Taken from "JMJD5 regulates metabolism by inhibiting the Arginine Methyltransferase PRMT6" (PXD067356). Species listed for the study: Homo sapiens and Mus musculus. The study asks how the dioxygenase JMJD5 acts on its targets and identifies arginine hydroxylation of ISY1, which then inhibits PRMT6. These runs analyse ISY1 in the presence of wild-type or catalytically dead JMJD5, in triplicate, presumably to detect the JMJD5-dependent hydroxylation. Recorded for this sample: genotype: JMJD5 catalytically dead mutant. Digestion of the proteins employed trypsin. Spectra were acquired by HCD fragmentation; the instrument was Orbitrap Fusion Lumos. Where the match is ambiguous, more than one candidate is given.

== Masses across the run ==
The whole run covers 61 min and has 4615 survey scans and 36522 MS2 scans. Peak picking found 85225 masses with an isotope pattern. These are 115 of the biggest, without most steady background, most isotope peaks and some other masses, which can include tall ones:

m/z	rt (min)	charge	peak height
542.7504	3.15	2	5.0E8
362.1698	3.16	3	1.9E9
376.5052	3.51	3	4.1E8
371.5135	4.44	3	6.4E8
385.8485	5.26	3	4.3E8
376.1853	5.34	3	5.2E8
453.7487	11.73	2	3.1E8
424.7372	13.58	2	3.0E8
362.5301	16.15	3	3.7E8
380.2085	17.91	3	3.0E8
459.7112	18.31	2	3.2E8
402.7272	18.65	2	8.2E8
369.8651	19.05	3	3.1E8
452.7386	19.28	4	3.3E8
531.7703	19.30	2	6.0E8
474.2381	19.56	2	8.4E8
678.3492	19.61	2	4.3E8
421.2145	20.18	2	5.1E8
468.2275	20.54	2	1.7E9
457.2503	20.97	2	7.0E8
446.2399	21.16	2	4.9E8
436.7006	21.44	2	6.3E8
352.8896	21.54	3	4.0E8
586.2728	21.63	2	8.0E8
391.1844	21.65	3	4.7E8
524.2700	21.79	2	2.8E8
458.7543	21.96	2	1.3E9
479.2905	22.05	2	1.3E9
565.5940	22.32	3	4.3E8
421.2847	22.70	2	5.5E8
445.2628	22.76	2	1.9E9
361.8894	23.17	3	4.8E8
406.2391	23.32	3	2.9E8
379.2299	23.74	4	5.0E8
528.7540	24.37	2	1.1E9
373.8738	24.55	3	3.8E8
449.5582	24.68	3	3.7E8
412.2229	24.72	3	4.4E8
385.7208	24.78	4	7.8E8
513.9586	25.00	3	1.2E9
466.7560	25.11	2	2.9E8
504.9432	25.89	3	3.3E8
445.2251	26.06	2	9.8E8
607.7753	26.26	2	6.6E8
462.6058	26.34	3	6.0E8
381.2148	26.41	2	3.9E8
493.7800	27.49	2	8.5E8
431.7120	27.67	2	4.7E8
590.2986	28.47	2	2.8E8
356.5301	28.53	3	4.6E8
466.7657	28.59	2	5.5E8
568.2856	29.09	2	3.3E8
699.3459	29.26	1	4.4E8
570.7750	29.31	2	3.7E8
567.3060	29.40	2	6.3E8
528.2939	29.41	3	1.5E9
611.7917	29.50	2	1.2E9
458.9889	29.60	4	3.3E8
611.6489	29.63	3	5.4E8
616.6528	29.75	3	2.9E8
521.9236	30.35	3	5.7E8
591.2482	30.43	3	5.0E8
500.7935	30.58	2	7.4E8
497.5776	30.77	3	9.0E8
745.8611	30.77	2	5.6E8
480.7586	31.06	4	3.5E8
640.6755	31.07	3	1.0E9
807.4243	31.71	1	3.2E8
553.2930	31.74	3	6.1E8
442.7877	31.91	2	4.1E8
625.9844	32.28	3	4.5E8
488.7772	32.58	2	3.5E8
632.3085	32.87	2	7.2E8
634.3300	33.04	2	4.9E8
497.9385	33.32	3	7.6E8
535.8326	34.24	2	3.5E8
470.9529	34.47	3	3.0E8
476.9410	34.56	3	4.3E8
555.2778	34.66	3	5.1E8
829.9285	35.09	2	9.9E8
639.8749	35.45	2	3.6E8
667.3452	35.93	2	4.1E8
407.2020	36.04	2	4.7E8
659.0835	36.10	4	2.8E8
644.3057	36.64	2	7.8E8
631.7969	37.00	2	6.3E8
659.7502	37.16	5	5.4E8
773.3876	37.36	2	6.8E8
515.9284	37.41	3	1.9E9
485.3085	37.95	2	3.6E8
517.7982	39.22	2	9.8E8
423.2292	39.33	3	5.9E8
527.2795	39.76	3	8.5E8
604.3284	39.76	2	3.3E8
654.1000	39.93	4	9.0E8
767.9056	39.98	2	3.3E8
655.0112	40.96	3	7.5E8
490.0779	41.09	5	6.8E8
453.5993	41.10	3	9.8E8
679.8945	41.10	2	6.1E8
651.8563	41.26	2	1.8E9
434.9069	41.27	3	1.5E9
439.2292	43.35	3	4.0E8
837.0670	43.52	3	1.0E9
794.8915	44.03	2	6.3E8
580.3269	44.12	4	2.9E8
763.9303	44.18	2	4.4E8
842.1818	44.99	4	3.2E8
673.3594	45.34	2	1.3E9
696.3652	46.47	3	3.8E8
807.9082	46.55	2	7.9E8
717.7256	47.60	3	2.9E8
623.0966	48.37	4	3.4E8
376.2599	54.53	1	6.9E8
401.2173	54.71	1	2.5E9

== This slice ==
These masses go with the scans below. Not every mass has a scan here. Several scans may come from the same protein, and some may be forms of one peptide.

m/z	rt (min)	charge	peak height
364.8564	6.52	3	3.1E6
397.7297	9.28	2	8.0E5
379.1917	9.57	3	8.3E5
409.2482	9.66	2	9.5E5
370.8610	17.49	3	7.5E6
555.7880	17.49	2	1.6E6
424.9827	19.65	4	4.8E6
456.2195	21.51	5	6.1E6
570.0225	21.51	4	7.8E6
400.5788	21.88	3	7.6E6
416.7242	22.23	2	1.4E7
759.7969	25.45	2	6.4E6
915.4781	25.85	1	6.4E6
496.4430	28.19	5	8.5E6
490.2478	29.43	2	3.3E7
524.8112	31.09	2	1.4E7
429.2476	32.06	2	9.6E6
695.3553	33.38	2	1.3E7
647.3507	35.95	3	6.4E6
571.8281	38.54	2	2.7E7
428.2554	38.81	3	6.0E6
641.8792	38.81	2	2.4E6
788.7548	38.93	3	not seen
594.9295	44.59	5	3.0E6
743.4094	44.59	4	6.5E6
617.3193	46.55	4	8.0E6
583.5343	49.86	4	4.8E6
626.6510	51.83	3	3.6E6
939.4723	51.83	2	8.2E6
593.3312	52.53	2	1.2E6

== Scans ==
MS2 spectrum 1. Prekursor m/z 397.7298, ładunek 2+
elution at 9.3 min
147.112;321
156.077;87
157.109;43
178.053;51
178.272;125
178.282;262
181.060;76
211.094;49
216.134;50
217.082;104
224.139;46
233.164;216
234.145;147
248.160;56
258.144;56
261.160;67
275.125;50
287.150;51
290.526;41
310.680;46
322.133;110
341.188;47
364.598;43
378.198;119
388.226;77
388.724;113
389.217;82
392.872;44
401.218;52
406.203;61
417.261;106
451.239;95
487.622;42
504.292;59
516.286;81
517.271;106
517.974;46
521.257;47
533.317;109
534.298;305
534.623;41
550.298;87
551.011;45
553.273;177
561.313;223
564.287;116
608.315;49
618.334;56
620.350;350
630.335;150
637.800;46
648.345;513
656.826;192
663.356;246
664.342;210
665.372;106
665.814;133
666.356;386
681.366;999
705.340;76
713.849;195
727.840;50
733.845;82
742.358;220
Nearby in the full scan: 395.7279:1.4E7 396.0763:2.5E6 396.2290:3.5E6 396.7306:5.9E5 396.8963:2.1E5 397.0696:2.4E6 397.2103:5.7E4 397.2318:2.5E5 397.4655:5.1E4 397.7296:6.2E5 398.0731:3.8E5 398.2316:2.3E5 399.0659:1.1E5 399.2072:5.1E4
Match: LFRSGSK
ID confidence: 99%
Source protein: UDP-N-acetylglucosamine transferase subunit ALG13 (ALG13, Q9NP73)
Ions assigned:
| m/z | ion |
|---|---|
| 147.112 | y1 |
| 216.134 | y2-H2O |
| 233.164 | a2 |
| 234.145 | y2 |
| 261.160 | b2 |
| 341.188 | y6²⁺ |
| 378.198 | y4 |
| 388.724 | parent-H2O²⁺ |
| 389.217 | parent-NH3²⁺ |
| 417.261 | b3 |
| 504.292 | b4 |
| 516.286 | y5-H2O |
| 517.271 | y5-NH3 |
| 533.317 | a5 |
| 534.298 | y5 |
| 561.313 | b5 |
| 620.350 | a6 |
| 630.335 | b6-H2O |
| 648.345 | b6 |
| 663.356 | y6-H2O |
| 664.342 | y6-NH3 |
| 681.366 | y6 |

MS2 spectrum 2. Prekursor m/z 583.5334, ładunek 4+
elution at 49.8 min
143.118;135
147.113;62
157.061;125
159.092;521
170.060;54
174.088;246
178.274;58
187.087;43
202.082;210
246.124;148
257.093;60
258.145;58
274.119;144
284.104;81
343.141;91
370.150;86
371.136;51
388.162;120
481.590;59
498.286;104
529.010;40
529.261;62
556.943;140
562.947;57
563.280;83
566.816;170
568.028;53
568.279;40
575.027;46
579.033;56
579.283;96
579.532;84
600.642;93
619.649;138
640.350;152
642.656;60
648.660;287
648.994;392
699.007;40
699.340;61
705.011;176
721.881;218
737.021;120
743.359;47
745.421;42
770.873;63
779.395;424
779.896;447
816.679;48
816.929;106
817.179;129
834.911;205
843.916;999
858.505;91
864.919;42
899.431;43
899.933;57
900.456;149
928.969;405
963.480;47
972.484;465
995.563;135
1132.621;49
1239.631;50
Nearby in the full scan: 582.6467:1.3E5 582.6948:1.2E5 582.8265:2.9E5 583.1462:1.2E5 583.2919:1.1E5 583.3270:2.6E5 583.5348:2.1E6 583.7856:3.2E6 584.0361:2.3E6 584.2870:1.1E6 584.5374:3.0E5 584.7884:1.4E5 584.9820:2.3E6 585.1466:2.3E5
Match: NSWSGIEDYFHHLERELAK
ID confidence: 99%
Source protein: Protein Aster-A (GRAMD1A, Q96CP6)
Ions assigned:
| m/z | ion |
|---|---|
| 147.113 | y1 |
| 159.092 | W immonium |
| 174.088 | a2 |
| 202.082 | b2 |
| 246.124 | SW-CO internal |
| 258.145 | SGI internal |
| 274.119 | SW internal |
| 370.150 | b3-H2O |
| 371.136 | b3-NH3 |
| 388.162 | b3 |
| 481.590 | y11³⁺ |
| 498.286 | y8²⁺ |
| 562.947 | y13³⁺ |
| 563.280 | y13³⁺ 13C |
| 566.816 | y9²⁺ |
| 579.033 | parent-H2O⁴⁺ |
| 579.283 | parent-NH3⁴⁺ |
| 579.532 | parent-NH3⁴⁺ 13C |
| 600.642 | y14³⁺ |
| 619.649 | y15³⁺ |
| 640.350 | y10²⁺ |
| 648.660 | y16³⁺ |
| 648.994 | y16³⁺ 13C |
| 721.881 | y11²⁺ |
| 745.421 | y6 |
| 779.395 | y12²⁺ |
| 779.896 | y12²⁺ 13C |
| 834.911 | y13-H2O²⁺ |
| 843.916 | y13²⁺ |
| 858.505 | y7 |
| 900.456 | y14²⁺ |
| 928.969 | y15²⁺ |
| 963.480 | y16-H2O²⁺ |
| 972.484 | y16²⁺ |
| 995.563 | y8 |
| 1132.621 | y9 |

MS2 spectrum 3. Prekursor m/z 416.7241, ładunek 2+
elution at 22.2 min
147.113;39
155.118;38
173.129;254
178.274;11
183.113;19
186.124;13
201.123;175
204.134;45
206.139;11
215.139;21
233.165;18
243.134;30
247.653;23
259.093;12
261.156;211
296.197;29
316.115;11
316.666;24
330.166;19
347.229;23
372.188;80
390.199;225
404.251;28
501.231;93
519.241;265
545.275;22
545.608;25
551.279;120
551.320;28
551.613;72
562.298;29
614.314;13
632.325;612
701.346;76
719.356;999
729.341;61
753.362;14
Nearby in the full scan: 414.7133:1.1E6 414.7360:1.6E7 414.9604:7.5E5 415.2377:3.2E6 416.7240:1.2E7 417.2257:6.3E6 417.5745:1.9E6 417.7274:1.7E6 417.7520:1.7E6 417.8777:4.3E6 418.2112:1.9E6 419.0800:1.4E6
Match: LSLEEGGK
ID confidence: 99%
Source protein: Protein Aster-A (GRAMD1A, Q96CP6)
Ions assigned:
| m/z | ion |
|---|---|
| 147.113 | y1 |
| 173.129 | a2 |
| 183.113 | b2-H2O |
| 186.124 | y2-H2O |
| 201.123 | b2 |
| 204.134 | y2 |
| 215.139 | LE-CO internal |
| 243.134 | LE internal |
| 259.093 | EE internal |
| 261.156 | y3 |
| 296.197 | b3-H2O |
| 316.115 | EEG internal |
| 316.666 | y6²⁺ |
| 330.166 | SLE internal |
| 372.188 | y4-H2O |
| 390.199 | y4 |
| 501.231 | y5-H2O |
| 519.241 | y5 |
| 614.314 | y6-H2O |
| 632.325 | y6 |
| 701.346 | y7-H2O |
| 719.356 | y7 |

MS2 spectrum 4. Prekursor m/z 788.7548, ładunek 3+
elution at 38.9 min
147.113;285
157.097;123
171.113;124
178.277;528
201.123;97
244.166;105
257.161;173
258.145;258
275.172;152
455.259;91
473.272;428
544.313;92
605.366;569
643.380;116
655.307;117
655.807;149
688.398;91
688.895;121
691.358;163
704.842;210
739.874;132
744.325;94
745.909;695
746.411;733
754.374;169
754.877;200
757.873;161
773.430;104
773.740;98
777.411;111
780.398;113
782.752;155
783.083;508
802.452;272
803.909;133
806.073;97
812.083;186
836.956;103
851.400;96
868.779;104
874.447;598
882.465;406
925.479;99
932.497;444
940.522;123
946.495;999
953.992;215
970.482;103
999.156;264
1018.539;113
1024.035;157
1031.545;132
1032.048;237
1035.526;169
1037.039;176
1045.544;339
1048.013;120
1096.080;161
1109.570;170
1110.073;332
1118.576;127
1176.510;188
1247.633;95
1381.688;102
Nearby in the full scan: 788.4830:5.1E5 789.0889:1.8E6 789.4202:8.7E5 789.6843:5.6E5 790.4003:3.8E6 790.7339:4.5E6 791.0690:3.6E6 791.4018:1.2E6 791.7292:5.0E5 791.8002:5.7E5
Match: RLYPGSVYGRLIDLC[Carbamidomethyl]QPTQK
ID confidence: 90%
Source protein: Structural maintenance of chromosomes protein 1A (SMC1A, Q14683)
Ions assigned:
| m/z | ion |
|---|---|
| 147.113 | y1 |
| 257.161 | y2-H2O |
| 258.145 | y2-NH3 |
| 275.172 | y2 |
| 455.259 | y4-H2O |
| 473.272 | y4 |
| 688.398 | b12²⁺ |
| 688.895 | b12²⁺ 13C |
| 745.909 | b13²⁺ |
| 746.411 | b13²⁺ 13C |
| 773.430 | b7 |
| 782.752 | parent-H2O³⁺ |
| 783.083 | parent-NH3³⁺ |
| 802.452 | b14²⁺ |
| 874.447 | y7 |
| 882.465 | b15²⁺ |
| 946.495 | b16²⁺ |
| 1037.039 | b18-NH3²⁺ |
| 1045.544 | b18²⁺ |
| 1109.570 | b19²⁺ |
| 1110.073 | b19²⁺ 13C |

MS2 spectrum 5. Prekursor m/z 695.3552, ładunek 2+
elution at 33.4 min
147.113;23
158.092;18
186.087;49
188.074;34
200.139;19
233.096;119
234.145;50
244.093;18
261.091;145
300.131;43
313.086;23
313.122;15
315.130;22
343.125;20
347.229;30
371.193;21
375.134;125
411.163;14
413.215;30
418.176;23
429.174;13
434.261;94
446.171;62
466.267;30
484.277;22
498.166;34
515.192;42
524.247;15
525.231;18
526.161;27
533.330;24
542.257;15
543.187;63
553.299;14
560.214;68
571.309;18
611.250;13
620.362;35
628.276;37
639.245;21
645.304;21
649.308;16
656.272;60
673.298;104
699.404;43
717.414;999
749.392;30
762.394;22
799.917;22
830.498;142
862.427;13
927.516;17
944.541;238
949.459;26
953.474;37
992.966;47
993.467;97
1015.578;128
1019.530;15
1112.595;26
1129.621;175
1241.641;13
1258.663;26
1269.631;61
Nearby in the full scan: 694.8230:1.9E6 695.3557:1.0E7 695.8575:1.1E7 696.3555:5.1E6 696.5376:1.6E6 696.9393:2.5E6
Match: MENANIPSVSLSK
ID confidence: 99%
Source protein: Type II inositol 1,4,5-trisphosphate 5-phosphatase (INPP5B, P32019)
Ions assigned:
| m/z | ion |
|---|---|
| 147.113 | y1 |
| 158.092 | NA-CO internal |
| 186.087 | NA internal |
| 233.096 | a2 |
| 234.145 | y2 |
| 244.093 | EN internal |
| 261.091 | b2 |
| 300.131 | NAN internal |
| 315.130 | ENA internal |
| 347.229 | y3 |
| 371.193 | PSVS internal |
| 375.134 | b3 |
| 413.215 | NANI internal |
| 418.176 | a4 |
| 429.174 | ENAN internal |
| 434.261 | y4 |
| 446.171 | b4 |
| 484.277 | PSVSL internal |
| 533.330 | y5 |
| 543.187 | b5-NH3 |
| 560.214 | b5 |
| 571.309 | PSVSLS internal |
| 620.362 | y6 |
| 645.304 | a6 |
| 656.272 | b6-NH3 |
| 673.298 | b6 |
| 699.404 | y7-H2O |
| 717.414 | y7 |
| 830.498 | y8 |
| 927.516 | y9-NH3 |
| 944.541 | y9 |
| 1015.578 | y10 |
| 1112.595 | y11-NH3 |
| 1129.621 | y11 |
| 1241.641 | y12-NH3 |
| 1258.663 | y12 |

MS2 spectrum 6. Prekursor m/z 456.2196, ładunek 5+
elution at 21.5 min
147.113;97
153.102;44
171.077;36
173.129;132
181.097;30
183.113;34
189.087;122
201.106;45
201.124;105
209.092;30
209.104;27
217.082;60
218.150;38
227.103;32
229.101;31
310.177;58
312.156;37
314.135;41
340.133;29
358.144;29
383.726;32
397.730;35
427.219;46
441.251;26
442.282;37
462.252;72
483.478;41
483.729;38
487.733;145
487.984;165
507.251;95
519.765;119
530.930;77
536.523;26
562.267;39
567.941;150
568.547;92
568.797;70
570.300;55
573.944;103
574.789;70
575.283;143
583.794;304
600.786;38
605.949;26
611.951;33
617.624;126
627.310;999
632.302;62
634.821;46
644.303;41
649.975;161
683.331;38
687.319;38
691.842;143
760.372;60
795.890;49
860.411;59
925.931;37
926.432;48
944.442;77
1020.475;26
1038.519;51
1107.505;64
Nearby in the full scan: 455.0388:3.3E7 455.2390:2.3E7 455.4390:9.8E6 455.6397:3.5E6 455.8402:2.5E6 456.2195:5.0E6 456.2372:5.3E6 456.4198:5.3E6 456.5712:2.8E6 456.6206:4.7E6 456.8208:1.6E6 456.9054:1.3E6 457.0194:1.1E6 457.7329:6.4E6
Match: ISEPMEAHNEGSNLERHQAK
ID confidence: 99%
Source protein: Zinc finger and SCAN domain-containing protein 26 (ZSCAN26, Q16670)
Ions assigned:
| m/z | ion |
|---|---|
| 147.113 | y1 |
| 173.129 | a2 |
| 183.113 | b2-H2O |
| 201.124 | b2 |
| 218.150 | y2 |
| 312.156 | b3-H2O |
| 314.135 | SEP internal |
| 340.133 | EPM-H2O internal |
| 358.144 | EPM internal |
| 427.219 | b4 |
| 441.251 | y7²⁺ |
| 507.251 | y13³⁺ |
| 530.930 | y14³⁺ |
| 570.300 | y10²⁺ |
| 573.944 | y15³⁺ |
| 617.624 | y16³⁺ |
| 634.821 | y11²⁺ |
| 649.975 | y17³⁺ |
| 683.331 | y12-NH3²⁺ |
| 687.319 | b18³⁺ |
| 691.842 | y12²⁺ |
| 760.372 | y13²⁺ |
| 795.890 | y14²⁺ |
| 860.411 | y15²⁺ |
| 925.931 | y16²⁺ |
| 926.432 | y16²⁺ 13C |

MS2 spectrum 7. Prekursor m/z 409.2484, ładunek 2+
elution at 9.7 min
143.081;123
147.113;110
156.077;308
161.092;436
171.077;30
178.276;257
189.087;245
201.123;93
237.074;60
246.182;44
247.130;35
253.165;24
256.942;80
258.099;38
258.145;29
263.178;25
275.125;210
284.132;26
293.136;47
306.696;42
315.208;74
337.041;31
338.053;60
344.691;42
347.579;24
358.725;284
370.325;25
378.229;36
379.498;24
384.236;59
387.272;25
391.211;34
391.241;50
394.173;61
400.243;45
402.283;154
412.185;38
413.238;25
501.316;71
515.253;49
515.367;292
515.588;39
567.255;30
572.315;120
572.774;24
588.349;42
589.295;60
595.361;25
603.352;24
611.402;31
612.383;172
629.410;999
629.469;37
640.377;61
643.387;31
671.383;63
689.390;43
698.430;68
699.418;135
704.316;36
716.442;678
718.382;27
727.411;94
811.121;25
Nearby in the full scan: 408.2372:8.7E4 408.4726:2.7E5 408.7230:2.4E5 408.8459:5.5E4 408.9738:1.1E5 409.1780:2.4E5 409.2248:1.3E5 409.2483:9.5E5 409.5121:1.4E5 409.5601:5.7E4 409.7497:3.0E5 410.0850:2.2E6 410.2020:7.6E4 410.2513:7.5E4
Match: TSNLRVK
ID confidence: 99%
Source protein: Structural maintenance of chromosomes protein 1A (SMC1A, Q14683)
Ions assigned:
| m/z | ion |
|---|---|
| 147.113 | y1 |
| 161.092 | a2 |
| 171.077 | b2-H2O |
| 189.087 | b2 |
| 246.182 | y2 |
| 306.696 | y5-NH3²⁺ |
| 315.208 | y5²⁺ |
| 358.725 | y6²⁺ |
| 384.236 | NLR internal |
| 400.243 | parent-H2O²⁺ |
| 402.283 | y3 |
| 515.367 | y4 |
| 572.315 | b5 |
| 612.383 | y5-NH3 |
| 629.410 | y5 |
| 643.387 | a6 |
| 671.383 | b6 |
| 698.430 | y6-H2O |
| 699.418 | y6-NH3 |
| 716.442 | y6 |

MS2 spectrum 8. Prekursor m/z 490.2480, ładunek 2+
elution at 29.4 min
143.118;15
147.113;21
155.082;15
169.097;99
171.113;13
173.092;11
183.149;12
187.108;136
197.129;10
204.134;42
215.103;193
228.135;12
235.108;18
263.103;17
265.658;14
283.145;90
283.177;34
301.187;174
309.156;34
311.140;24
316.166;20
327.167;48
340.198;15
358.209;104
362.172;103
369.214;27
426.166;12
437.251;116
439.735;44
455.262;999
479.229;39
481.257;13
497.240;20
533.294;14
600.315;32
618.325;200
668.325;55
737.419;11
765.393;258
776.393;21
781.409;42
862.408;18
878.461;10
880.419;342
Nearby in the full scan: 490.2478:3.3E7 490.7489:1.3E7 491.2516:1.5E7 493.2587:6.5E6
Match: VDFYPGPGK
ID confidence: 99%
Source protein: UDP-N-acetylglucosamine transferase subunit ALG13 (ALG13, Q9NP73)
Ions assigned:
| m/z | ion |
|---|---|
| 147.113 | y1 |
| 155.082 | PG internal |
| 187.108 | a2 |
| 204.134 | y2 |
| 215.103 | b2 |
| 228.135 | y5²⁺ |
| 235.108 | DF-CO internal |
| 263.103 | DF internal |
| 283.145 | FY-CO internal |
| 283.177 | y3-H2O |
| 301.187 | y3 |
| 309.156 | PGPG internal |
| 311.140 | FY internal |
| 340.198 | y4-H2O |
| 358.209 | y4 |
| 362.172 | b3 |
| 426.166 | DFY internal |
| 455.262 | y5 |
| 618.325 | y6 |
| 765.393 | y7 |
| 862.408 | y8-H2O |
| 880.419 | y8 |

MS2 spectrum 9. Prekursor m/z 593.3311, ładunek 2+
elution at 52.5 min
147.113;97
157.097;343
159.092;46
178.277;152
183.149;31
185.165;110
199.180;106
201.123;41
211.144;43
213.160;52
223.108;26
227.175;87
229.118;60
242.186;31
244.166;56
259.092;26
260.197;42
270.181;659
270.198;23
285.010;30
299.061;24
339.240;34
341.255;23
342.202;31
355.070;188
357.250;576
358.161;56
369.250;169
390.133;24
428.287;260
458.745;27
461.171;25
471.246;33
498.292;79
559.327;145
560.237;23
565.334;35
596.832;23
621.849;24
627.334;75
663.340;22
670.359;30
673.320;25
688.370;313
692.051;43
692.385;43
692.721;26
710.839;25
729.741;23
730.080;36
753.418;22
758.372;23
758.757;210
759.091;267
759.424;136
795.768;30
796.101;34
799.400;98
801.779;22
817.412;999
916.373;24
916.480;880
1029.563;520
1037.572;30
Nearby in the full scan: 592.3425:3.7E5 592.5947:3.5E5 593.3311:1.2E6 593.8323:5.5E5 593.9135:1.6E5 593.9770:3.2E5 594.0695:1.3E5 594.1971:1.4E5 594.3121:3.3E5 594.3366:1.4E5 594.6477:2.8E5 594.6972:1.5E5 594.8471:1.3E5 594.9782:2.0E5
Match: [Carbamyl]-ILVEEMAPLK
ID confidence: 90%
Source protein: Zinc finger and SCAN domain-containing protein 26 (ZSCAN26, Q16670)
Ions assigned:
| m/z | ion |
|---|---|
| 147.113 | y1 |
| 157.097 | b1 |
| 183.149 | PL-CO internal |
| 185.165 | LV-CO internal |
| 201.123 | VE-CO internal |
| 211.144 | PL internal |
| 213.160 | LV internal |
| 229.118 | VE internal |
| 242.186 | a2 |
| 259.092 | EE internal |
| 260.197 | y2 |
| 270.181 | b2 |
| 339.240 | y3-H2O |
| 341.255 | a3 |
| 342.202 | LVE internal |
| 357.250 | y3 |
| 358.161 | VEE internal |
| 369.250 | b3 |
| 390.133 | EEM internal |
| 428.287 | y4 |
| 458.745 | y8²⁺ |
| 461.171 | EEMA internal |
| 471.246 | LVEE internal |
| 498.292 | b4 |
| 559.327 | y5 |
| 627.334 | b5 |
| 670.359 | y6-H2O |
| 688.370 | y6 |
| 758.372 | b6 |
| 799.400 | y7-H2O |
| 817.412 | y7 |
| 916.480 | y8 |
| 1029.563 | y9 |

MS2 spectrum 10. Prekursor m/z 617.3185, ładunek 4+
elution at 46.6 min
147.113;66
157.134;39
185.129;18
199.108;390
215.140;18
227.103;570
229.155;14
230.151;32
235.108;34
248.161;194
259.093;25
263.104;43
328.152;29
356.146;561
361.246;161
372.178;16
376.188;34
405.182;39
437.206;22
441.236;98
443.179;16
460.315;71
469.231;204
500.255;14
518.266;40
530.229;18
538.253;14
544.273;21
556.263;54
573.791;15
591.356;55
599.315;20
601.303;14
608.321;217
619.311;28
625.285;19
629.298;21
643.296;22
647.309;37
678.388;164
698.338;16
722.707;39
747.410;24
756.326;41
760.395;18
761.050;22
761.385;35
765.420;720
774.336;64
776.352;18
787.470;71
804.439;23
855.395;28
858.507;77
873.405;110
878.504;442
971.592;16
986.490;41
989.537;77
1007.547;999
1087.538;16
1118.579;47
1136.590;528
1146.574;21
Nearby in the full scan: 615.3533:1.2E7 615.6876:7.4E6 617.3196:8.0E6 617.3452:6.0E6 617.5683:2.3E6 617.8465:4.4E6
Match: not identified

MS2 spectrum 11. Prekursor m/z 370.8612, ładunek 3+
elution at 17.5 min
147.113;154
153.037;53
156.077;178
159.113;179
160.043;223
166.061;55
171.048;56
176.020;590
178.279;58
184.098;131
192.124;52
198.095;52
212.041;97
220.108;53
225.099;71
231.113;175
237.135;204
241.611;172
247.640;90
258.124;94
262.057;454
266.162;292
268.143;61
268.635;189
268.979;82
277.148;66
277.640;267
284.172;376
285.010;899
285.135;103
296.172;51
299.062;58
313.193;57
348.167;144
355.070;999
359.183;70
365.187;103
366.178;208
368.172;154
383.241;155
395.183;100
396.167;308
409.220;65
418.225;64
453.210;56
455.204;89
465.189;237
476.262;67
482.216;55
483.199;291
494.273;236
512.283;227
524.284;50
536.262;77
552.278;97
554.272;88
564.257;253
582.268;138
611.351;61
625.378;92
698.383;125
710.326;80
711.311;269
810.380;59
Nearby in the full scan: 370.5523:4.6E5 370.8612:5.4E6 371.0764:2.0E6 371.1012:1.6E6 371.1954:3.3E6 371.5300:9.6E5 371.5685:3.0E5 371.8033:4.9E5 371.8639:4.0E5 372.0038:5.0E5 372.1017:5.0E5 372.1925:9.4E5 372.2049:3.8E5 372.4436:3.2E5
Match: QFHSVEVHK
ID confidence: 99%
Source protein: Protein Aster-A (GRAMD1A, Q96CP6)
Ions assigned:
| m/z | ion |
|---|---|
| 147.113 | y1 |
| 192.124 | y3²⁺ |
| 198.095 | b3-H2O²⁺ |
| 241.611 | b4-H2O²⁺ |
| 247.640 | y4-H2O²⁺ |
| 258.124 | b2-H2O |
| 266.162 | y2-H2O |
| 284.172 | y2 |
| 348.167 | EVH-H2O internal |
| 365.187 | parent-NH3³⁺ |
| 366.178 | EVH internal |
| 383.241 | y3 |
| 395.183 | b3-H2O |
| 396.167 | b3-NH3 |
| 409.220 | y7-H2O²⁺ |
| 418.225 | y7²⁺ |
| 453.210 | HSVE internal |
| 482.216 | b4-H2O |
| 483.199 | b4-NH3 |
| 494.273 | y4-H2O |
| 512.283 | y4 |
| 582.268 | b5-NH3 |
| 611.351 | y5 |
| 698.383 | y6 |
| 710.326 | b6-H2O |
| 711.311 | b6-NH3 |
| 810.380 | b7-NH3 |

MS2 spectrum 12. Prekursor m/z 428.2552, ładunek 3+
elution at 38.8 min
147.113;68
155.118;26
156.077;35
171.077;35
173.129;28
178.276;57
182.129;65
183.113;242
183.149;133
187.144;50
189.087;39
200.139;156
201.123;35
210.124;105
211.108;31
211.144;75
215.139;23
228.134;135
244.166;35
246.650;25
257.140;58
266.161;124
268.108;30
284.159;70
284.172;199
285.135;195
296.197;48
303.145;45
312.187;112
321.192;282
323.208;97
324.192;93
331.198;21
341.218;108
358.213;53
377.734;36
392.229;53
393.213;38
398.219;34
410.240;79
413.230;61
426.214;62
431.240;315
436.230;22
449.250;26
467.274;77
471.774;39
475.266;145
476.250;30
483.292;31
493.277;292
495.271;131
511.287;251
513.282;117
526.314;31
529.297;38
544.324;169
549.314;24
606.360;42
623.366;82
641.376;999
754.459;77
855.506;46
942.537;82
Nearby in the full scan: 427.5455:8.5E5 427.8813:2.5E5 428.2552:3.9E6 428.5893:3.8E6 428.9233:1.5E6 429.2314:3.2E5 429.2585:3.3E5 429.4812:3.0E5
Match: QVISTLPIFHK
ID confidence: 99%
Source protein: Type II inositol 1,4,5-trisphosphate 5-phosphatase (INPP5B, P32019)
Ions assigned:
| m/z | ion |
|---|---|
| 147.113 | y1 |
| 171.077 | ST-H2O internal |
| 173.129 | IS-CO internal |
| 183.113 | IS-H2O internal |
| 183.149 | LP-CO internal |
| 187.144 | TL-CO internal |
| 189.087 | ST internal |
| 200.139 | a2 |
| 201.123 | IS internal |
| 210.124 | b2-H2O |
| 211.108 | b2-NH3 |
| 211.144 | LP internal |
| 215.139 | TL internal |
| 228.134 | b2 |
| 257.140 | FH-CO internal |
| 266.161 | y2-H2O |
| 284.172 | y2 |
| 285.135 | FH internal |
| 321.192 | y5²⁺ |
| 323.208 | b3-H2O |
| 324.192 | b3-NH3 |
| 341.218 | b3 |
| 358.213 | PIF internal |
| 377.734 | y6²⁺ |
| 398.219 | IFH internal |
| 410.240 | b4-H2O |
| 413.230 | y3-H2O |
| 431.240 | y3 |
| 471.774 | y8²⁺ |
| 495.271 | PIFH internal |
| 511.287 | b5-H2O |
| 526.314 | y4-H2O |
| 529.297 | b5 |
| 544.324 | y4 |
| 641.376 | y5 |
| 754.459 | y6 |
| 855.506 | y7 |
| 942.537 | y8 |

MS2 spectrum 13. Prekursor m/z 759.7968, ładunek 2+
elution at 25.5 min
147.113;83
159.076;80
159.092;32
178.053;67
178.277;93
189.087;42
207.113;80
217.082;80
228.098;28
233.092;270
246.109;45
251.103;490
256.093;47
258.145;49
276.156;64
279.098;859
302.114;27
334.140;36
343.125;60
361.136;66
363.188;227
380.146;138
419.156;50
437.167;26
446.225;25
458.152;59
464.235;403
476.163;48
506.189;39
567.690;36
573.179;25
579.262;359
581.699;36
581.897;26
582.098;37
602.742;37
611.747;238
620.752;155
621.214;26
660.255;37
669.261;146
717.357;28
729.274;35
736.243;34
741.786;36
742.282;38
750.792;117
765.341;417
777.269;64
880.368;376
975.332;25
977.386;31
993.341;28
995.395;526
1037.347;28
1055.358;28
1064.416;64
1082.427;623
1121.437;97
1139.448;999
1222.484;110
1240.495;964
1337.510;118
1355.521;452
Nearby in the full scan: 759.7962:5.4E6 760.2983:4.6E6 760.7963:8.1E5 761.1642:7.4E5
Match: YDTGSDDWDTSEK
ID confidence: 99%
Source protein: Type II inositol 1,4,5-trisphosphate 5-phosphatase (INPP5B, P32019)
Ions assigned:
| m/z | ion |
|---|---|
| 147.113 | y1 |
| 159.076 | TG internal |
| 159.092 | W immonium |
| 189.087 | TS internal |
| 217.082 | DT internal |
| 228.098 | TGS-H2O internal |
| 246.109 | TGS internal |
| 251.103 | a2 |
| 258.145 | y2-H2O |
| 276.156 | y2 |
| 279.098 | b2 |
| 302.114 | DW internal |
| 361.136 | DTGS internal |
| 363.188 | y3 |
| 380.146 | b3 |
| 419.156 | b4-H2O |
| 437.167 | b4 |
| 446.225 | y4-H2O |
| 464.235 | y4 |
| 506.189 | b5-H2O |
| 579.262 | y5 |
| 611.747 | y11-H2O²⁺ |
| 620.752 | y11²⁺ |
| 621.214 | b6-H2O |
| 669.261 | y12-H2O²⁺ |
| 736.243 | b7-H2O |
| 750.792 | parent-H2O²⁺ |
| 765.341 | y6 |
| 880.368 | y7 |
| 977.386 | y8-H2O |
| 995.395 | y8 |
| 1037.347 | b9-H2O |
| 1055.358 | b9 |
| 1064.416 | y9-H2O |
| 1082.427 | y9 |
| 1121.437 | y10-H2O |
| 1139.448 | y10 |
| 1222.484 | y11-H2O |
| 1240.495 | y11 |
| 1337.510 | y12-H2O |
| 1355.521 | y12 |

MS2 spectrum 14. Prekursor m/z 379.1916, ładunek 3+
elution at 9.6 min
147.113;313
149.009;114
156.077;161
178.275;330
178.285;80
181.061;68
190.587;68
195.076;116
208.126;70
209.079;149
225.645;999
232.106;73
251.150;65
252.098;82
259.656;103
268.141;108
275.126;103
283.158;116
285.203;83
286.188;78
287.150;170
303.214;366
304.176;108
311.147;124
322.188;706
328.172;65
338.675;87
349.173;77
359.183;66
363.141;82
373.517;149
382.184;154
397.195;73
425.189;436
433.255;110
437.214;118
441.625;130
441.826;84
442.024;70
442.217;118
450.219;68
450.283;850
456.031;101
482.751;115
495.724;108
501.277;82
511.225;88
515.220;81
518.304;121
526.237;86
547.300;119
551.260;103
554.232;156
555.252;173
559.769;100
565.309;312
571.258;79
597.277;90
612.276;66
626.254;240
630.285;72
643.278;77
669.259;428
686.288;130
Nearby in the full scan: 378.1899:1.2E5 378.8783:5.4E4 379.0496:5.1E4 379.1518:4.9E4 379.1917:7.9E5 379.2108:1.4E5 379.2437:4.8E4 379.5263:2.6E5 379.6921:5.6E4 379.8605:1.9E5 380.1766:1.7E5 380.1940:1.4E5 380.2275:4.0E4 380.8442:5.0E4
Match: [Carbamyl]-QRNEDFRK
ID confidence: 80%
Source protein: Protein Aster-A (GRAMD1A, Q96CP6) (or a close relative), if the peptide is right
Ions assigned:
| m/z | ion |
|---|---|
| 147.113 | y1 |
| 156.077 | b2-NH3²⁺ |
| 225.645 | y3²⁺ |
| 283.158 | y4²⁺ |
| 285.203 | y2-H2O |
| 286.188 | y2-NH3 |
| 303.214 | y2 |
| 304.176 | FR internal |
| 311.147 | b2-NH3 |
| 328.172 | b2 |
| 338.675 | y5-H2O²⁺ |
| 373.517 | parent-NH3³⁺ |
| 425.189 | b3-NH3 |
| 433.255 | y3-NH3 |
| 442.217 | b3 |
| 450.283 | y3 |
| 482.751 | y7²⁺ |
| 515.220 | RNED internal |
| 547.300 | y4-H2O |
| 554.232 | b4-NH3 |
| 565.309 | y4 |
| 571.258 | b4 |
| 669.259 | b5-NH3 |
| 686.288 | b5 |

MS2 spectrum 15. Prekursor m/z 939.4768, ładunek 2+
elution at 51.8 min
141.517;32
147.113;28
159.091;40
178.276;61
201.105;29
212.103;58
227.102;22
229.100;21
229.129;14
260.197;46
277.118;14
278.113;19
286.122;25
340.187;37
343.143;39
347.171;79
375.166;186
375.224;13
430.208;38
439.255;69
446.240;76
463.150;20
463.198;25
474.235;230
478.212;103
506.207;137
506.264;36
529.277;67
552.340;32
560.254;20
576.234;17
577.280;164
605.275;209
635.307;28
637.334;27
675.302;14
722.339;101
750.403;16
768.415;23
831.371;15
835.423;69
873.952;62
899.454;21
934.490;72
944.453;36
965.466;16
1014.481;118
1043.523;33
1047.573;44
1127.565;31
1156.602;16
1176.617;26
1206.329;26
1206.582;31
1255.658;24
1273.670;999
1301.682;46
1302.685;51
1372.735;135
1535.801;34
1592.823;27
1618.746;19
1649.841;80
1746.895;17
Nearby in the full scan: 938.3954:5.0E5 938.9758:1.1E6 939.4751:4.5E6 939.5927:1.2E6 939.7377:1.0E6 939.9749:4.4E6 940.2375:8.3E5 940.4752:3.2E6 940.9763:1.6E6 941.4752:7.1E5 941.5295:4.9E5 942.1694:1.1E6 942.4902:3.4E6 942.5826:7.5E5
Match: MPGGYVPEIVISEMDIK
ID confidence: 99%
Source protein: UDP-N-acetylglucosamine transferase subunit ALG13 (ALG13, Q9NP73)
Ions assigned:
| m/z | ion |
|---|---|
| 147.113 | y1 |
| 201.105 | a2 |
| 212.103 | PGG internal |
| 227.102 | PE internal |
| 229.100 | b2 |
| 260.197 | y2 |
| 278.113 | GGY internal |
| 286.122 | b3 |
| 340.187 | PEI internal |
| 343.143 | b4 |
| 375.166 | PGGY internal |
| 375.224 | y3 |
| 439.255 | VPEI internal |
| 463.150 | SEMD internal |
| 474.235 | PGGYV internal |
| 478.212 | a5 |
| 506.207 | b5 |
| 506.264 | y4 |
| 552.340 | PEIVI internal |
| 577.280 | a6 |
| 605.275 | b6 |
| 635.307 | y5 |
| 637.334 | y11²⁺ |
| 722.339 | y6 |
| 831.371 | b8 |
| 835.423 | y7 |
| 873.952 | y16²⁺ |
| 934.490 | y8 |
| 944.453 | b9 |
| 1043.523 | b10 |
| 1047.573 | y9 |
| 1156.602 | b11 |
| 1176.617 | y10 |
| 1255.658 | y11-H2O |
| 1273.670 | y11 |
| 1372.735 | y12 |
| 1535.801 | y13 |
| 1592.823 | y14 |
| 1618.746 | b15 |
| 1649.841 | y15 |
| 1746.895 | y16 |

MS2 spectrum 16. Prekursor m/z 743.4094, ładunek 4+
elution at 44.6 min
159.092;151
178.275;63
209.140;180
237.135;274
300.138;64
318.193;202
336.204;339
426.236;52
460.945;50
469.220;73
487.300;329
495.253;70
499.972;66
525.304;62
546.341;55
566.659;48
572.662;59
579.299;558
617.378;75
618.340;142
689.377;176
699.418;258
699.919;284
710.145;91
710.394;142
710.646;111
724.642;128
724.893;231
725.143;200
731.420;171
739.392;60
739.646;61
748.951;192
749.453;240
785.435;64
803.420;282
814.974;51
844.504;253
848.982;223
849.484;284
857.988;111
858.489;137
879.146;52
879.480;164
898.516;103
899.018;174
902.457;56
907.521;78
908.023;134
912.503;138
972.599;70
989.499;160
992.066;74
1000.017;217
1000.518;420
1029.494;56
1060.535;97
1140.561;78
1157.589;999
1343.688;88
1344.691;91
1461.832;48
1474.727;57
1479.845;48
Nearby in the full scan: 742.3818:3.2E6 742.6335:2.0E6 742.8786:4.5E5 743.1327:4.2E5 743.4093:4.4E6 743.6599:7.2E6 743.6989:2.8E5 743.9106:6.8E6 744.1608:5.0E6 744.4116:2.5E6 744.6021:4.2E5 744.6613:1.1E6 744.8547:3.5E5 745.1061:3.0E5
Match: HVVPLANLKPVTQVMSVPAWNAMPSRK
ID confidence: 99%
Source protein: UDP-N-acetylglucosamine transferase subunit ALG13 (ALG13, Q9NP73)
Ions assigned:
| m/z | ion |
|---|---|
| 159.092 | W immonium |
| 209.140 | a2 |
| 237.135 | b2 |
| 300.138 | AMP internal |
| 318.193 | b3-H2O |
| 336.204 | b3 |
| 426.236 | PVTQ internal |
| 469.220 | PAWN internal |
| 487.300 | y4 |
| 495.253 | y8²⁺ |
| 525.304 | PVTQV internal |
| 546.341 | b5 |
| 579.299 | y10²⁺ |
| 617.378 | b6 |
| 618.340 | y5 |
| 689.377 | y6 |
| 699.418 | b13²⁺ |
| 699.919 | b13²⁺ 13C |
| 731.420 | b7 |
| 748.951 | b14²⁺ |
| 749.453 | b14²⁺ 13C |
| 803.420 | y7 |
| 844.504 | b8 |
| 848.982 | b16-H2O²⁺ |
| 849.484 | b16-H2O²⁺ 13C |
| 857.988 | b16²⁺ |
| 858.489 | b16²⁺ 13C |
| 879.146 | y24³⁺ |
| 898.516 | b17-H2O²⁺ |
| 899.018 | b17-H2O²⁺ 13C |
| 907.521 | b17²⁺ |
| 908.023 | b17²⁺ 13C |
| 972.599 | b9 |
| 989.499 | y8 |
| 1000.017 | y18²⁺ |
| 1000.518 | y18²⁺ 13C |
| 1060.535 | y9 |
| 1140.561 | y10-NH3 |
| 1157.589 | y10 |
| 1343.688 | y12 |
| 1344.691 | y12 13C |
| 1474.727 | y13 |

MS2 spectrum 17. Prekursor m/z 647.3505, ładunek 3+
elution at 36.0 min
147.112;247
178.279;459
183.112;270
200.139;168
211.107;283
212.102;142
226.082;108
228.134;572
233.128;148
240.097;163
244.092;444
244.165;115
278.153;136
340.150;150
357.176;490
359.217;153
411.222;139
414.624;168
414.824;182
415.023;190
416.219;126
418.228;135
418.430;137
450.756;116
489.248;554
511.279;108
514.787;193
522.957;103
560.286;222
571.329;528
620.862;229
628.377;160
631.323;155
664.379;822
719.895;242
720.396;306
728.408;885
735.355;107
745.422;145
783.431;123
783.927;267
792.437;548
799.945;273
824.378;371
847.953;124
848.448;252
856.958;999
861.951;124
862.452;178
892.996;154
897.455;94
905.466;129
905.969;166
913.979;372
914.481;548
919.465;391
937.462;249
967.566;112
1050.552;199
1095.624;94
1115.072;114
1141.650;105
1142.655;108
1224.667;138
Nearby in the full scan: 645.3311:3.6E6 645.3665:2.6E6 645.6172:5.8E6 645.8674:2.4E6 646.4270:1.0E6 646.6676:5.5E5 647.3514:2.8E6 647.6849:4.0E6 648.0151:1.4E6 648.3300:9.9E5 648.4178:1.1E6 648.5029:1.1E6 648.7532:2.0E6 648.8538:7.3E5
Match: LNEQQSVLQRIAAPNMK
ID confidence: 99%
Source protein: Structural maintenance of chromosomes protein 1A (SMC1A, Q14683)
Ions assigned:
| m/z | ion |
|---|---|
| 147.112 | y1 |
| 200.139 | a2 |
| 211.107 | b2-NH3 |
| 212.102 | PN internal |
| 226.082 | NE-H2O internal |
| 228.134 | b2 |
| 244.092 | NE internal |
| 278.153 | y2 |
| 340.150 | b3-NH3 |
| 357.176 | b3 |
| 450.756 | y8²⁺ |
| 489.248 | y4 |
| 514.787 | y9²⁺ |
| 560.286 | y5 |
| 571.329 | y10²⁺ |
| 620.862 | y11²⁺ |
| 631.323 | y6 |
| 664.379 | y12²⁺ |
| 719.895 | y13-NH3²⁺ |
| 720.396 | y13-NH3²⁺ 13C |
| 728.408 | y13²⁺ |
| 783.431 | y14-H2O²⁺ |
| 783.927 | y14-NH3²⁺ |
| 792.437 | y14²⁺ |
| 847.953 | y15-H2O²⁺ |
| 848.448 | y15-NH3²⁺ |
| 856.958 | y15²⁺ |
| 905.466 | y16-NH3²⁺ |
| 905.969 | y16-NH3²⁺ 13C |
| 913.979 | y16²⁺ |
| 914.481 | y16²⁺ 13C |
| 1141.650 | y10 |
| 1142.655 | y10 13C |

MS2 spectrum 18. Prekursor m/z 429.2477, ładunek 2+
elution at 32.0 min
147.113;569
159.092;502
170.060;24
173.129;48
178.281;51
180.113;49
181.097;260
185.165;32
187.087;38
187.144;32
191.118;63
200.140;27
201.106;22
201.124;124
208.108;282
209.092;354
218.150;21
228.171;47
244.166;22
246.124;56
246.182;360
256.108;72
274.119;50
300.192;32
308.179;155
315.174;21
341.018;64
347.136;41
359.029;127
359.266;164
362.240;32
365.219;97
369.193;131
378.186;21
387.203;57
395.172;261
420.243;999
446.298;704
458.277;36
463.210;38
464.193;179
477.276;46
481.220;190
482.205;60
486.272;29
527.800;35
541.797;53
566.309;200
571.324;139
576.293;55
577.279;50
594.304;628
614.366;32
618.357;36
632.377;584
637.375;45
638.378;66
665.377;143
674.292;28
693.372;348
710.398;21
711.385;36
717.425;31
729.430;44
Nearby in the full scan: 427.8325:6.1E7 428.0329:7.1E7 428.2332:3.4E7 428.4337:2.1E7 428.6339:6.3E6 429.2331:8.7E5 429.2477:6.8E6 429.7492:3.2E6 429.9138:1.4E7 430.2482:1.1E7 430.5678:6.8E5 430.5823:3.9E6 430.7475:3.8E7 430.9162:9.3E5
Match: QPWSLVK
ID confidence: 99%
Source protein: Protein Aster-A (GRAMD1A, Q96CP6)
Ions assigned:
| m/z | ion |
|---|---|
| 147.113 | y1 |
| 159.092 | W immonium |
| 173.129 | SL-CO internal |
| 201.124 | SL internal |
| 208.108 | b2-H2O |
| 209.092 | b2-NH3 |
| 228.171 | y2-H2O |
| 246.124 | WS-CO internal |
| 246.182 | y2 |
| 256.108 | WS-H2O internal |
| 274.119 | WS internal |
| 300.192 | SLV internal |
| 308.179 | y5-NH3²⁺ |
| 359.266 | y3 |
| 365.219 | y6²⁺ |
| 369.193 | WSL-H2O internal |
| 387.203 | WSL internal |
| 395.172 | b3-NH3 |
| 420.243 | parent-H2O²⁺ |
| 446.298 | y4 |
| 481.220 | b4-H2O |
| 482.205 | b4-NH3 |
| 486.272 | WSLV internal |
| 594.304 | b5-H2O |
| 614.366 | y5-H2O |
| 632.377 | y5 |
| 693.372 | b6-H2O |
| 711.385 | b6 |
| 729.430 | y6 |

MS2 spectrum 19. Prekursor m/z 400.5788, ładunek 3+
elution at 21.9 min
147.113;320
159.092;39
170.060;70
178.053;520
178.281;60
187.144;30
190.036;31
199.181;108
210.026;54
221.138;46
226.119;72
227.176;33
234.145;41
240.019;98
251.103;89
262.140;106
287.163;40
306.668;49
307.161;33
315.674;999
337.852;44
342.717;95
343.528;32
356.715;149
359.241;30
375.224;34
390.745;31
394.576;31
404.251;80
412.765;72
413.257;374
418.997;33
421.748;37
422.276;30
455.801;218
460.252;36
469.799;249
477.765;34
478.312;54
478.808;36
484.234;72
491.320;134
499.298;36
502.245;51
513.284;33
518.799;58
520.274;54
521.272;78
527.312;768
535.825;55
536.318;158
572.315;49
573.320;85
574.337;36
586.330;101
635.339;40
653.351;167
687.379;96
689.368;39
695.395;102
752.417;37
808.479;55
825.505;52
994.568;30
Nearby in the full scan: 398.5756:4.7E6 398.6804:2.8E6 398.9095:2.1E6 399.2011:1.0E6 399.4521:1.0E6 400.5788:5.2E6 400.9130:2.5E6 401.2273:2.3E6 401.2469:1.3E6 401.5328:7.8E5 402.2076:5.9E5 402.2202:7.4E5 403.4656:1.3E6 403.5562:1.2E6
Match: RQRVTAILDK
ID confidence: 99%
Source protein: Neurofibromin (NF1, P21359)
Ions assigned:
| m/z | ion |
|---|---|
| 147.113 | y1 |
| 221.138 | b3²⁺ |
| 262.140 | y2 |
| 356.715 | b6²⁺ |
| 375.224 | y3 |
| 394.576 | parent-H2O³⁺ |
| 404.251 | b7-H2O²⁺ |
| 413.257 | b7²⁺ |
| 469.799 | b8²⁺ |
| 518.799 | b9-NH3²⁺ |
| 527.312 | b9²⁺ |
| 695.395 | b6-NH3 |
| 808.479 | b7-NH3 |
| 825.505 | b7 |

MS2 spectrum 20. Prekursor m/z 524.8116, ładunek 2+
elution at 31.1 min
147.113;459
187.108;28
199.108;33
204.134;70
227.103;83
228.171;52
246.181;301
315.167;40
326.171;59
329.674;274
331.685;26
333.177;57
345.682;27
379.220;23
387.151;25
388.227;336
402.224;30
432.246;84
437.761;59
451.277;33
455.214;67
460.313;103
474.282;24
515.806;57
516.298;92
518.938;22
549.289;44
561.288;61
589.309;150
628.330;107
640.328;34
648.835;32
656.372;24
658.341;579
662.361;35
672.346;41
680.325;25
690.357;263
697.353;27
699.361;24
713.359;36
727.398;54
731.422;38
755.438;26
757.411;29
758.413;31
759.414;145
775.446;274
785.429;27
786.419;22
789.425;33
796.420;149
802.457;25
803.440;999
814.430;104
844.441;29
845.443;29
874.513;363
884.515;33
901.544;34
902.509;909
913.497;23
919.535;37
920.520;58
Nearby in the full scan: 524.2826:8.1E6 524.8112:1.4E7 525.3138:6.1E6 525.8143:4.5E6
Match: FGLRDTIVK
ID confidence: 99%
Source protein: Type II inositol 1,4,5-trisphosphate 5-phosphatase (INPP5B, P32019)
Ions assigned:
| m/z | ion |
|---|---|
| 147.113 | y1 |
| 228.171 | y2-H2O |
| 246.181 | y2 |
| 345.682 | b6²⁺ |
| 402.224 | b7²⁺ |
| 451.277 | y8²⁺ |
| 460.313 | y4 |
| 474.282 | b4 |
| 515.806 | parent-H2O²⁺ |
| 516.298 | parent-NH3²⁺ |
| 589.309 | b5 |
| 662.361 | a6 |
| 672.346 | b6-H2O |
| 690.357 | b6 |
| 775.446 | a7 |
| 785.429 | b7-H2O |
| 786.419 | b7-NH3 |
| 803.440 | b7 |
| 874.513 | a8 |
| 901.544 | y8 |
| 902.509 | b8 |

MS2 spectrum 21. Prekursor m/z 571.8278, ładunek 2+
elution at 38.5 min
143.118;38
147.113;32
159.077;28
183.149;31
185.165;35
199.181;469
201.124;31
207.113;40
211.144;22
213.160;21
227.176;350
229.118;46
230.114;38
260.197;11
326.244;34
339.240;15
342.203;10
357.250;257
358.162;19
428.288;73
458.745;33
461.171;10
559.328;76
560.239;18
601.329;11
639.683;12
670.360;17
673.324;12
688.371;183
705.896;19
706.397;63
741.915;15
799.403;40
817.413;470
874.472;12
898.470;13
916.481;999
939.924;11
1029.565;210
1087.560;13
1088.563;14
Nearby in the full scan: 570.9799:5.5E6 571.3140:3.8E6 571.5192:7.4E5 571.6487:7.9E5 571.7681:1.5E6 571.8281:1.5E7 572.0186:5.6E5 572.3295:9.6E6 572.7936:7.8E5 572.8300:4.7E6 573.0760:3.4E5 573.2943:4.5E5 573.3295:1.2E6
Against scan 9, the neutral mass is about 43.01 Da lighter. Recurring here: that scan's y3, y4, y5, y6, y7, y8, y8²⁺ and y9. Moved by the same mass: that scan's b2 to 227.176, b3 to 326.244.
Match: ILVEEMAPLK
ID confidence: 99%
Source protein: Zinc finger and SCAN domain-containing protein 26 (ZSCAN26, Q16670)
Ions assigned:
| m/z | ion |
|---|---|
| 147.113 | y1 |
| 183.149 | PL-CO internal |
| 185.165 | LV-CO internal |
| 199.181 | a2 |
| 201.124 | VE-CO internal |
| 211.144 | PL internal |
| 213.160 | LV internal |
| 227.176 | b2 |
| 229.118 | VE internal |
| 260.197 | y2 |
| 326.244 | b3 |
| 339.240 | y3-H2O |
| 342.203 | LVE internal |
| 357.250 | y3 |
| 358.162 | VEE internal |
| 428.288 | y4 |
| 458.745 | y8²⁺ |
| 461.171 | EEMA internal |
| 559.328 | y5 |
| 670.360 | y6-H2O |
| 688.371 | y6 |
| 799.403 | y7-H2O |
| 817.413 | y7 |
| 898.470 | y8-H2O |
| 916.481 | y8 |
| 1029.565 | y9 |

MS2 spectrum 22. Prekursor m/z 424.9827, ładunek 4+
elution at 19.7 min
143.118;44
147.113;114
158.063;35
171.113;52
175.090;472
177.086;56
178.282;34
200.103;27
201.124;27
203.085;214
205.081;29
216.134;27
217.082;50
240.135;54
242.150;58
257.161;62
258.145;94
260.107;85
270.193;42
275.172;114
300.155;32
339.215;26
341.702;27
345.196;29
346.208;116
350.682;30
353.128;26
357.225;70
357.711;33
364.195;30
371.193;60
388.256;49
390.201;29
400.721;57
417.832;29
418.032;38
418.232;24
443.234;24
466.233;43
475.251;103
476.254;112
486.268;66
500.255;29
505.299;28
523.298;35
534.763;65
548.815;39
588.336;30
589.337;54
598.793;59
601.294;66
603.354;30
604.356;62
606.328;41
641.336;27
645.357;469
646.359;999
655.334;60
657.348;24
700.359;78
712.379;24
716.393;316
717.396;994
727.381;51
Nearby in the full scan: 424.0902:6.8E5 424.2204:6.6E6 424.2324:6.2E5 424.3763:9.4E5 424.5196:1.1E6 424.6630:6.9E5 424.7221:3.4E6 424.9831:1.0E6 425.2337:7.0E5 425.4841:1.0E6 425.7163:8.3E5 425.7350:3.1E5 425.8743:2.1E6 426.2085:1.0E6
Match: RLSEDSSRHQLLQK
ID confidence: 99%
Source protein: Protein Mis18-alpha (MIS18A, Q9NYP9)
Ions assigned:
| m/z | ion |
|---|---|
| 147.113 | y1 |
| 257.161 | y2-H2O |
| 258.145 | y2-NH3 |
| 270.193 | b2 |
| 275.172 | y2 |
| 339.215 | b3-H2O |
| 357.225 | b3 |
| 388.256 | y3 |
| 466.233 | b8²⁺ |
| 486.268 | b4 |
| 505.299 | y8²⁺ |
| 534.763 | b9²⁺ |
| 548.815 | y9²⁺ |
| 598.793 | b10²⁺ |
| 601.294 | b5 |
| 606.328 | y10²⁺ |
| 655.334 | b11²⁺ |
Probably co-isolated: MAGLEAQK, 2+, precursor 424.22. Ions: b2 203.085, b3 260.107, y3 346.208, y4 475.251, y5 588.336, y6 645.357, y7 716.393

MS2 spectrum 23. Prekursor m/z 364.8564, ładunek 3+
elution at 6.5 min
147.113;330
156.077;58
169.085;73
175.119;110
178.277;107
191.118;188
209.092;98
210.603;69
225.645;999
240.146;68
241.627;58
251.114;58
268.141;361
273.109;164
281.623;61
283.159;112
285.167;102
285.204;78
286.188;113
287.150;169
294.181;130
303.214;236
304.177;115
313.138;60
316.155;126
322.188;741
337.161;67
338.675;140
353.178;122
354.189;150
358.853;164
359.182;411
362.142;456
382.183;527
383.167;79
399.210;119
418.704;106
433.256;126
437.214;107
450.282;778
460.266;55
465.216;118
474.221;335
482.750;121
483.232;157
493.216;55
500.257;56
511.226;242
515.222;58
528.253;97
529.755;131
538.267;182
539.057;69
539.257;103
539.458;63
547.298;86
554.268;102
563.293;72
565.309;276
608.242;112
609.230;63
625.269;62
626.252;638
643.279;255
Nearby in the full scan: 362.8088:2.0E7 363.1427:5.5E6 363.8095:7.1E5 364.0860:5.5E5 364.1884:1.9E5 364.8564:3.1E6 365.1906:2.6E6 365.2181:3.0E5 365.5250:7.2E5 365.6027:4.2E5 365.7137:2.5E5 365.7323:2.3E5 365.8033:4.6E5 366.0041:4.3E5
Match: QRNEDFRK
ID confidence: 99%
Source protein: Protein Aster-A (GRAMD1A, Q96CP6) (or a close relative)
Ions assigned:
| m/z | ion |
|---|---|
| 147.113 | y1 |
| 225.645 | y3²⁺ |
| 268.141 | b2-NH3 |
| 283.159 | y4²⁺ |
| 285.167 | b2 |
| 285.204 | y2-H2O |
| 286.188 | y2-NH3 |
| 303.214 | y2 |
| 304.177 | FR internal |
| 313.138 | b5-H2O²⁺ |
| 338.675 | y5-H2O²⁺ |
| 358.853 | parent-H2O³⁺ |
| 359.182 | parent-NH3³⁺ |
| 382.183 | b3-NH3 |
| 399.210 | b3 |
| 433.256 | y3-NH3 |
| 450.282 | y3 |
| 465.216 | b7-NH3²⁺ |
| 482.750 | y7²⁺ |
| 500.257 | a4 |
| 511.226 | b4-NH3 |
| 515.222 | RNED internal |
| 528.253 | b4 |
| 547.298 | y4-H2O |
| 565.309 | y4 |
| 625.269 | b5-H2O |
| 626.252 | b5-NH3 |
| 643.279 | b5 |

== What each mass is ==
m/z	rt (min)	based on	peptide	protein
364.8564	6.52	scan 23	QRNEDFRK	GRAMD1A (or a close relative)
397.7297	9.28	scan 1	LFRSGSK	ALG13
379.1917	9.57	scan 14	[Carbamyl]-QRNEDFRK (uncertain)	GRAMD1A (or a close relative), if the peptide is right
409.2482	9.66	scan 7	TSNLRVK	SMC1A
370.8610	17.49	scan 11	QFHSVEVHK	GRAMD1A
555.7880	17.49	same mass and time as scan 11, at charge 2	QFHSVEVHK	GRAMD1A
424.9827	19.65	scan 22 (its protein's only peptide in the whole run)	RLSEDSSRHQLLQK	MIS18A (rests on one peptide)
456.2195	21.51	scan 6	ISEPMEAHNEGSNLERHQAK	ZSCAN26
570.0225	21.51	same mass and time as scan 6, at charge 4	ISEPMEAHNEGSNLERHQAK	ZSCAN26
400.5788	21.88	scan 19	RQRVTAILDK	NF1
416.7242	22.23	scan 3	LSLEEGGK	GRAMD1A
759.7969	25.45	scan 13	YDTGSDDWDTSEK	INPP5B
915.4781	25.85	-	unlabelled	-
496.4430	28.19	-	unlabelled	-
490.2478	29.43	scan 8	VDFYPGPGK	ALG13
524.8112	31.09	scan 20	FGLRDTIVK	INPP5B
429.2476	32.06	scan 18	QPWSLVK	GRAMD1A
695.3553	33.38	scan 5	MENANIPSVSLSK	INPP5B
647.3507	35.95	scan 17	LNEQQSVLQRIAAPNMK	SMC1A
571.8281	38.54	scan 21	ILVEEMAPLK	ZSCAN26
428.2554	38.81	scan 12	QVISTLPIFHK	INPP5B
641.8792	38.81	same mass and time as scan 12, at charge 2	QVISTLPIFHK	INPP5B
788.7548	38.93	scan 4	RLYPGSVYGRLIDLC[Carbamidomethyl]QPTQK	SMC1A
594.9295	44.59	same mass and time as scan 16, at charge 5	HVVPLANLKPVTQVMSVPAWNAMPSRK	ALG13
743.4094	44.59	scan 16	HVVPLANLKPVTQVMSVPAWNAMPSRK	ALG13
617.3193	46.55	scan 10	unlabelled	-
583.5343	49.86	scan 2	NSWSGIEDYFHHLERELAK	GRAMD1A
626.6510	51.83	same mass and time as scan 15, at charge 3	MPGGYVPEIVISEMDIK	ALG13
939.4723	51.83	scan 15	MPGGYVPEIVISEMDIK	ALG13
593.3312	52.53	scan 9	[Carbamyl]-ILVEEMAPLK	ZSCAN26

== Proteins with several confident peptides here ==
- Scans 1, 8, 15 and 16: 4 peptides of UDP-N-acetylglucosamine transferase subunit ALG13 (ALG13, Q9NP73). These scans cover residues 387-393, 535-561, 568-584 and 675-683 of its 1137 residues.
- Scans 2, 3, 11, 18 and 23: 5 peptides of Protein Aster-A (GRAMD1A, Q96CP6). These scans cover residues 88-95, 502-508, 514-532, 536-543 and 672-680 of its 724 residues. 1 of the peptides could also come from a close relative. Scan 14 may belong here too.
- Scans 4, 7 and 17: 3 peptides of Structural maintenance of chromosomes protein 1A (SMC1A, Q14683). These scans cover residues 53-59, 509-528 and 1010-1026 of its 1233 residues.
- Scans 5, 12, 13 and 20: 4 peptides of Type II inositol 1,4,5-trisphosphate 5-phosphatase (INPP5B, P32019). These scans cover residues 321-329, 584-596, 662-674 and 918-928 of its 993 residues.
- Scans 6, 9 and 21: 2 peptides of Zinc finger and SCAN domain-containing protein 26 (ZSCAN26, Q16670). These scans cover residues 149-158 and 205-224 of its 478 residues.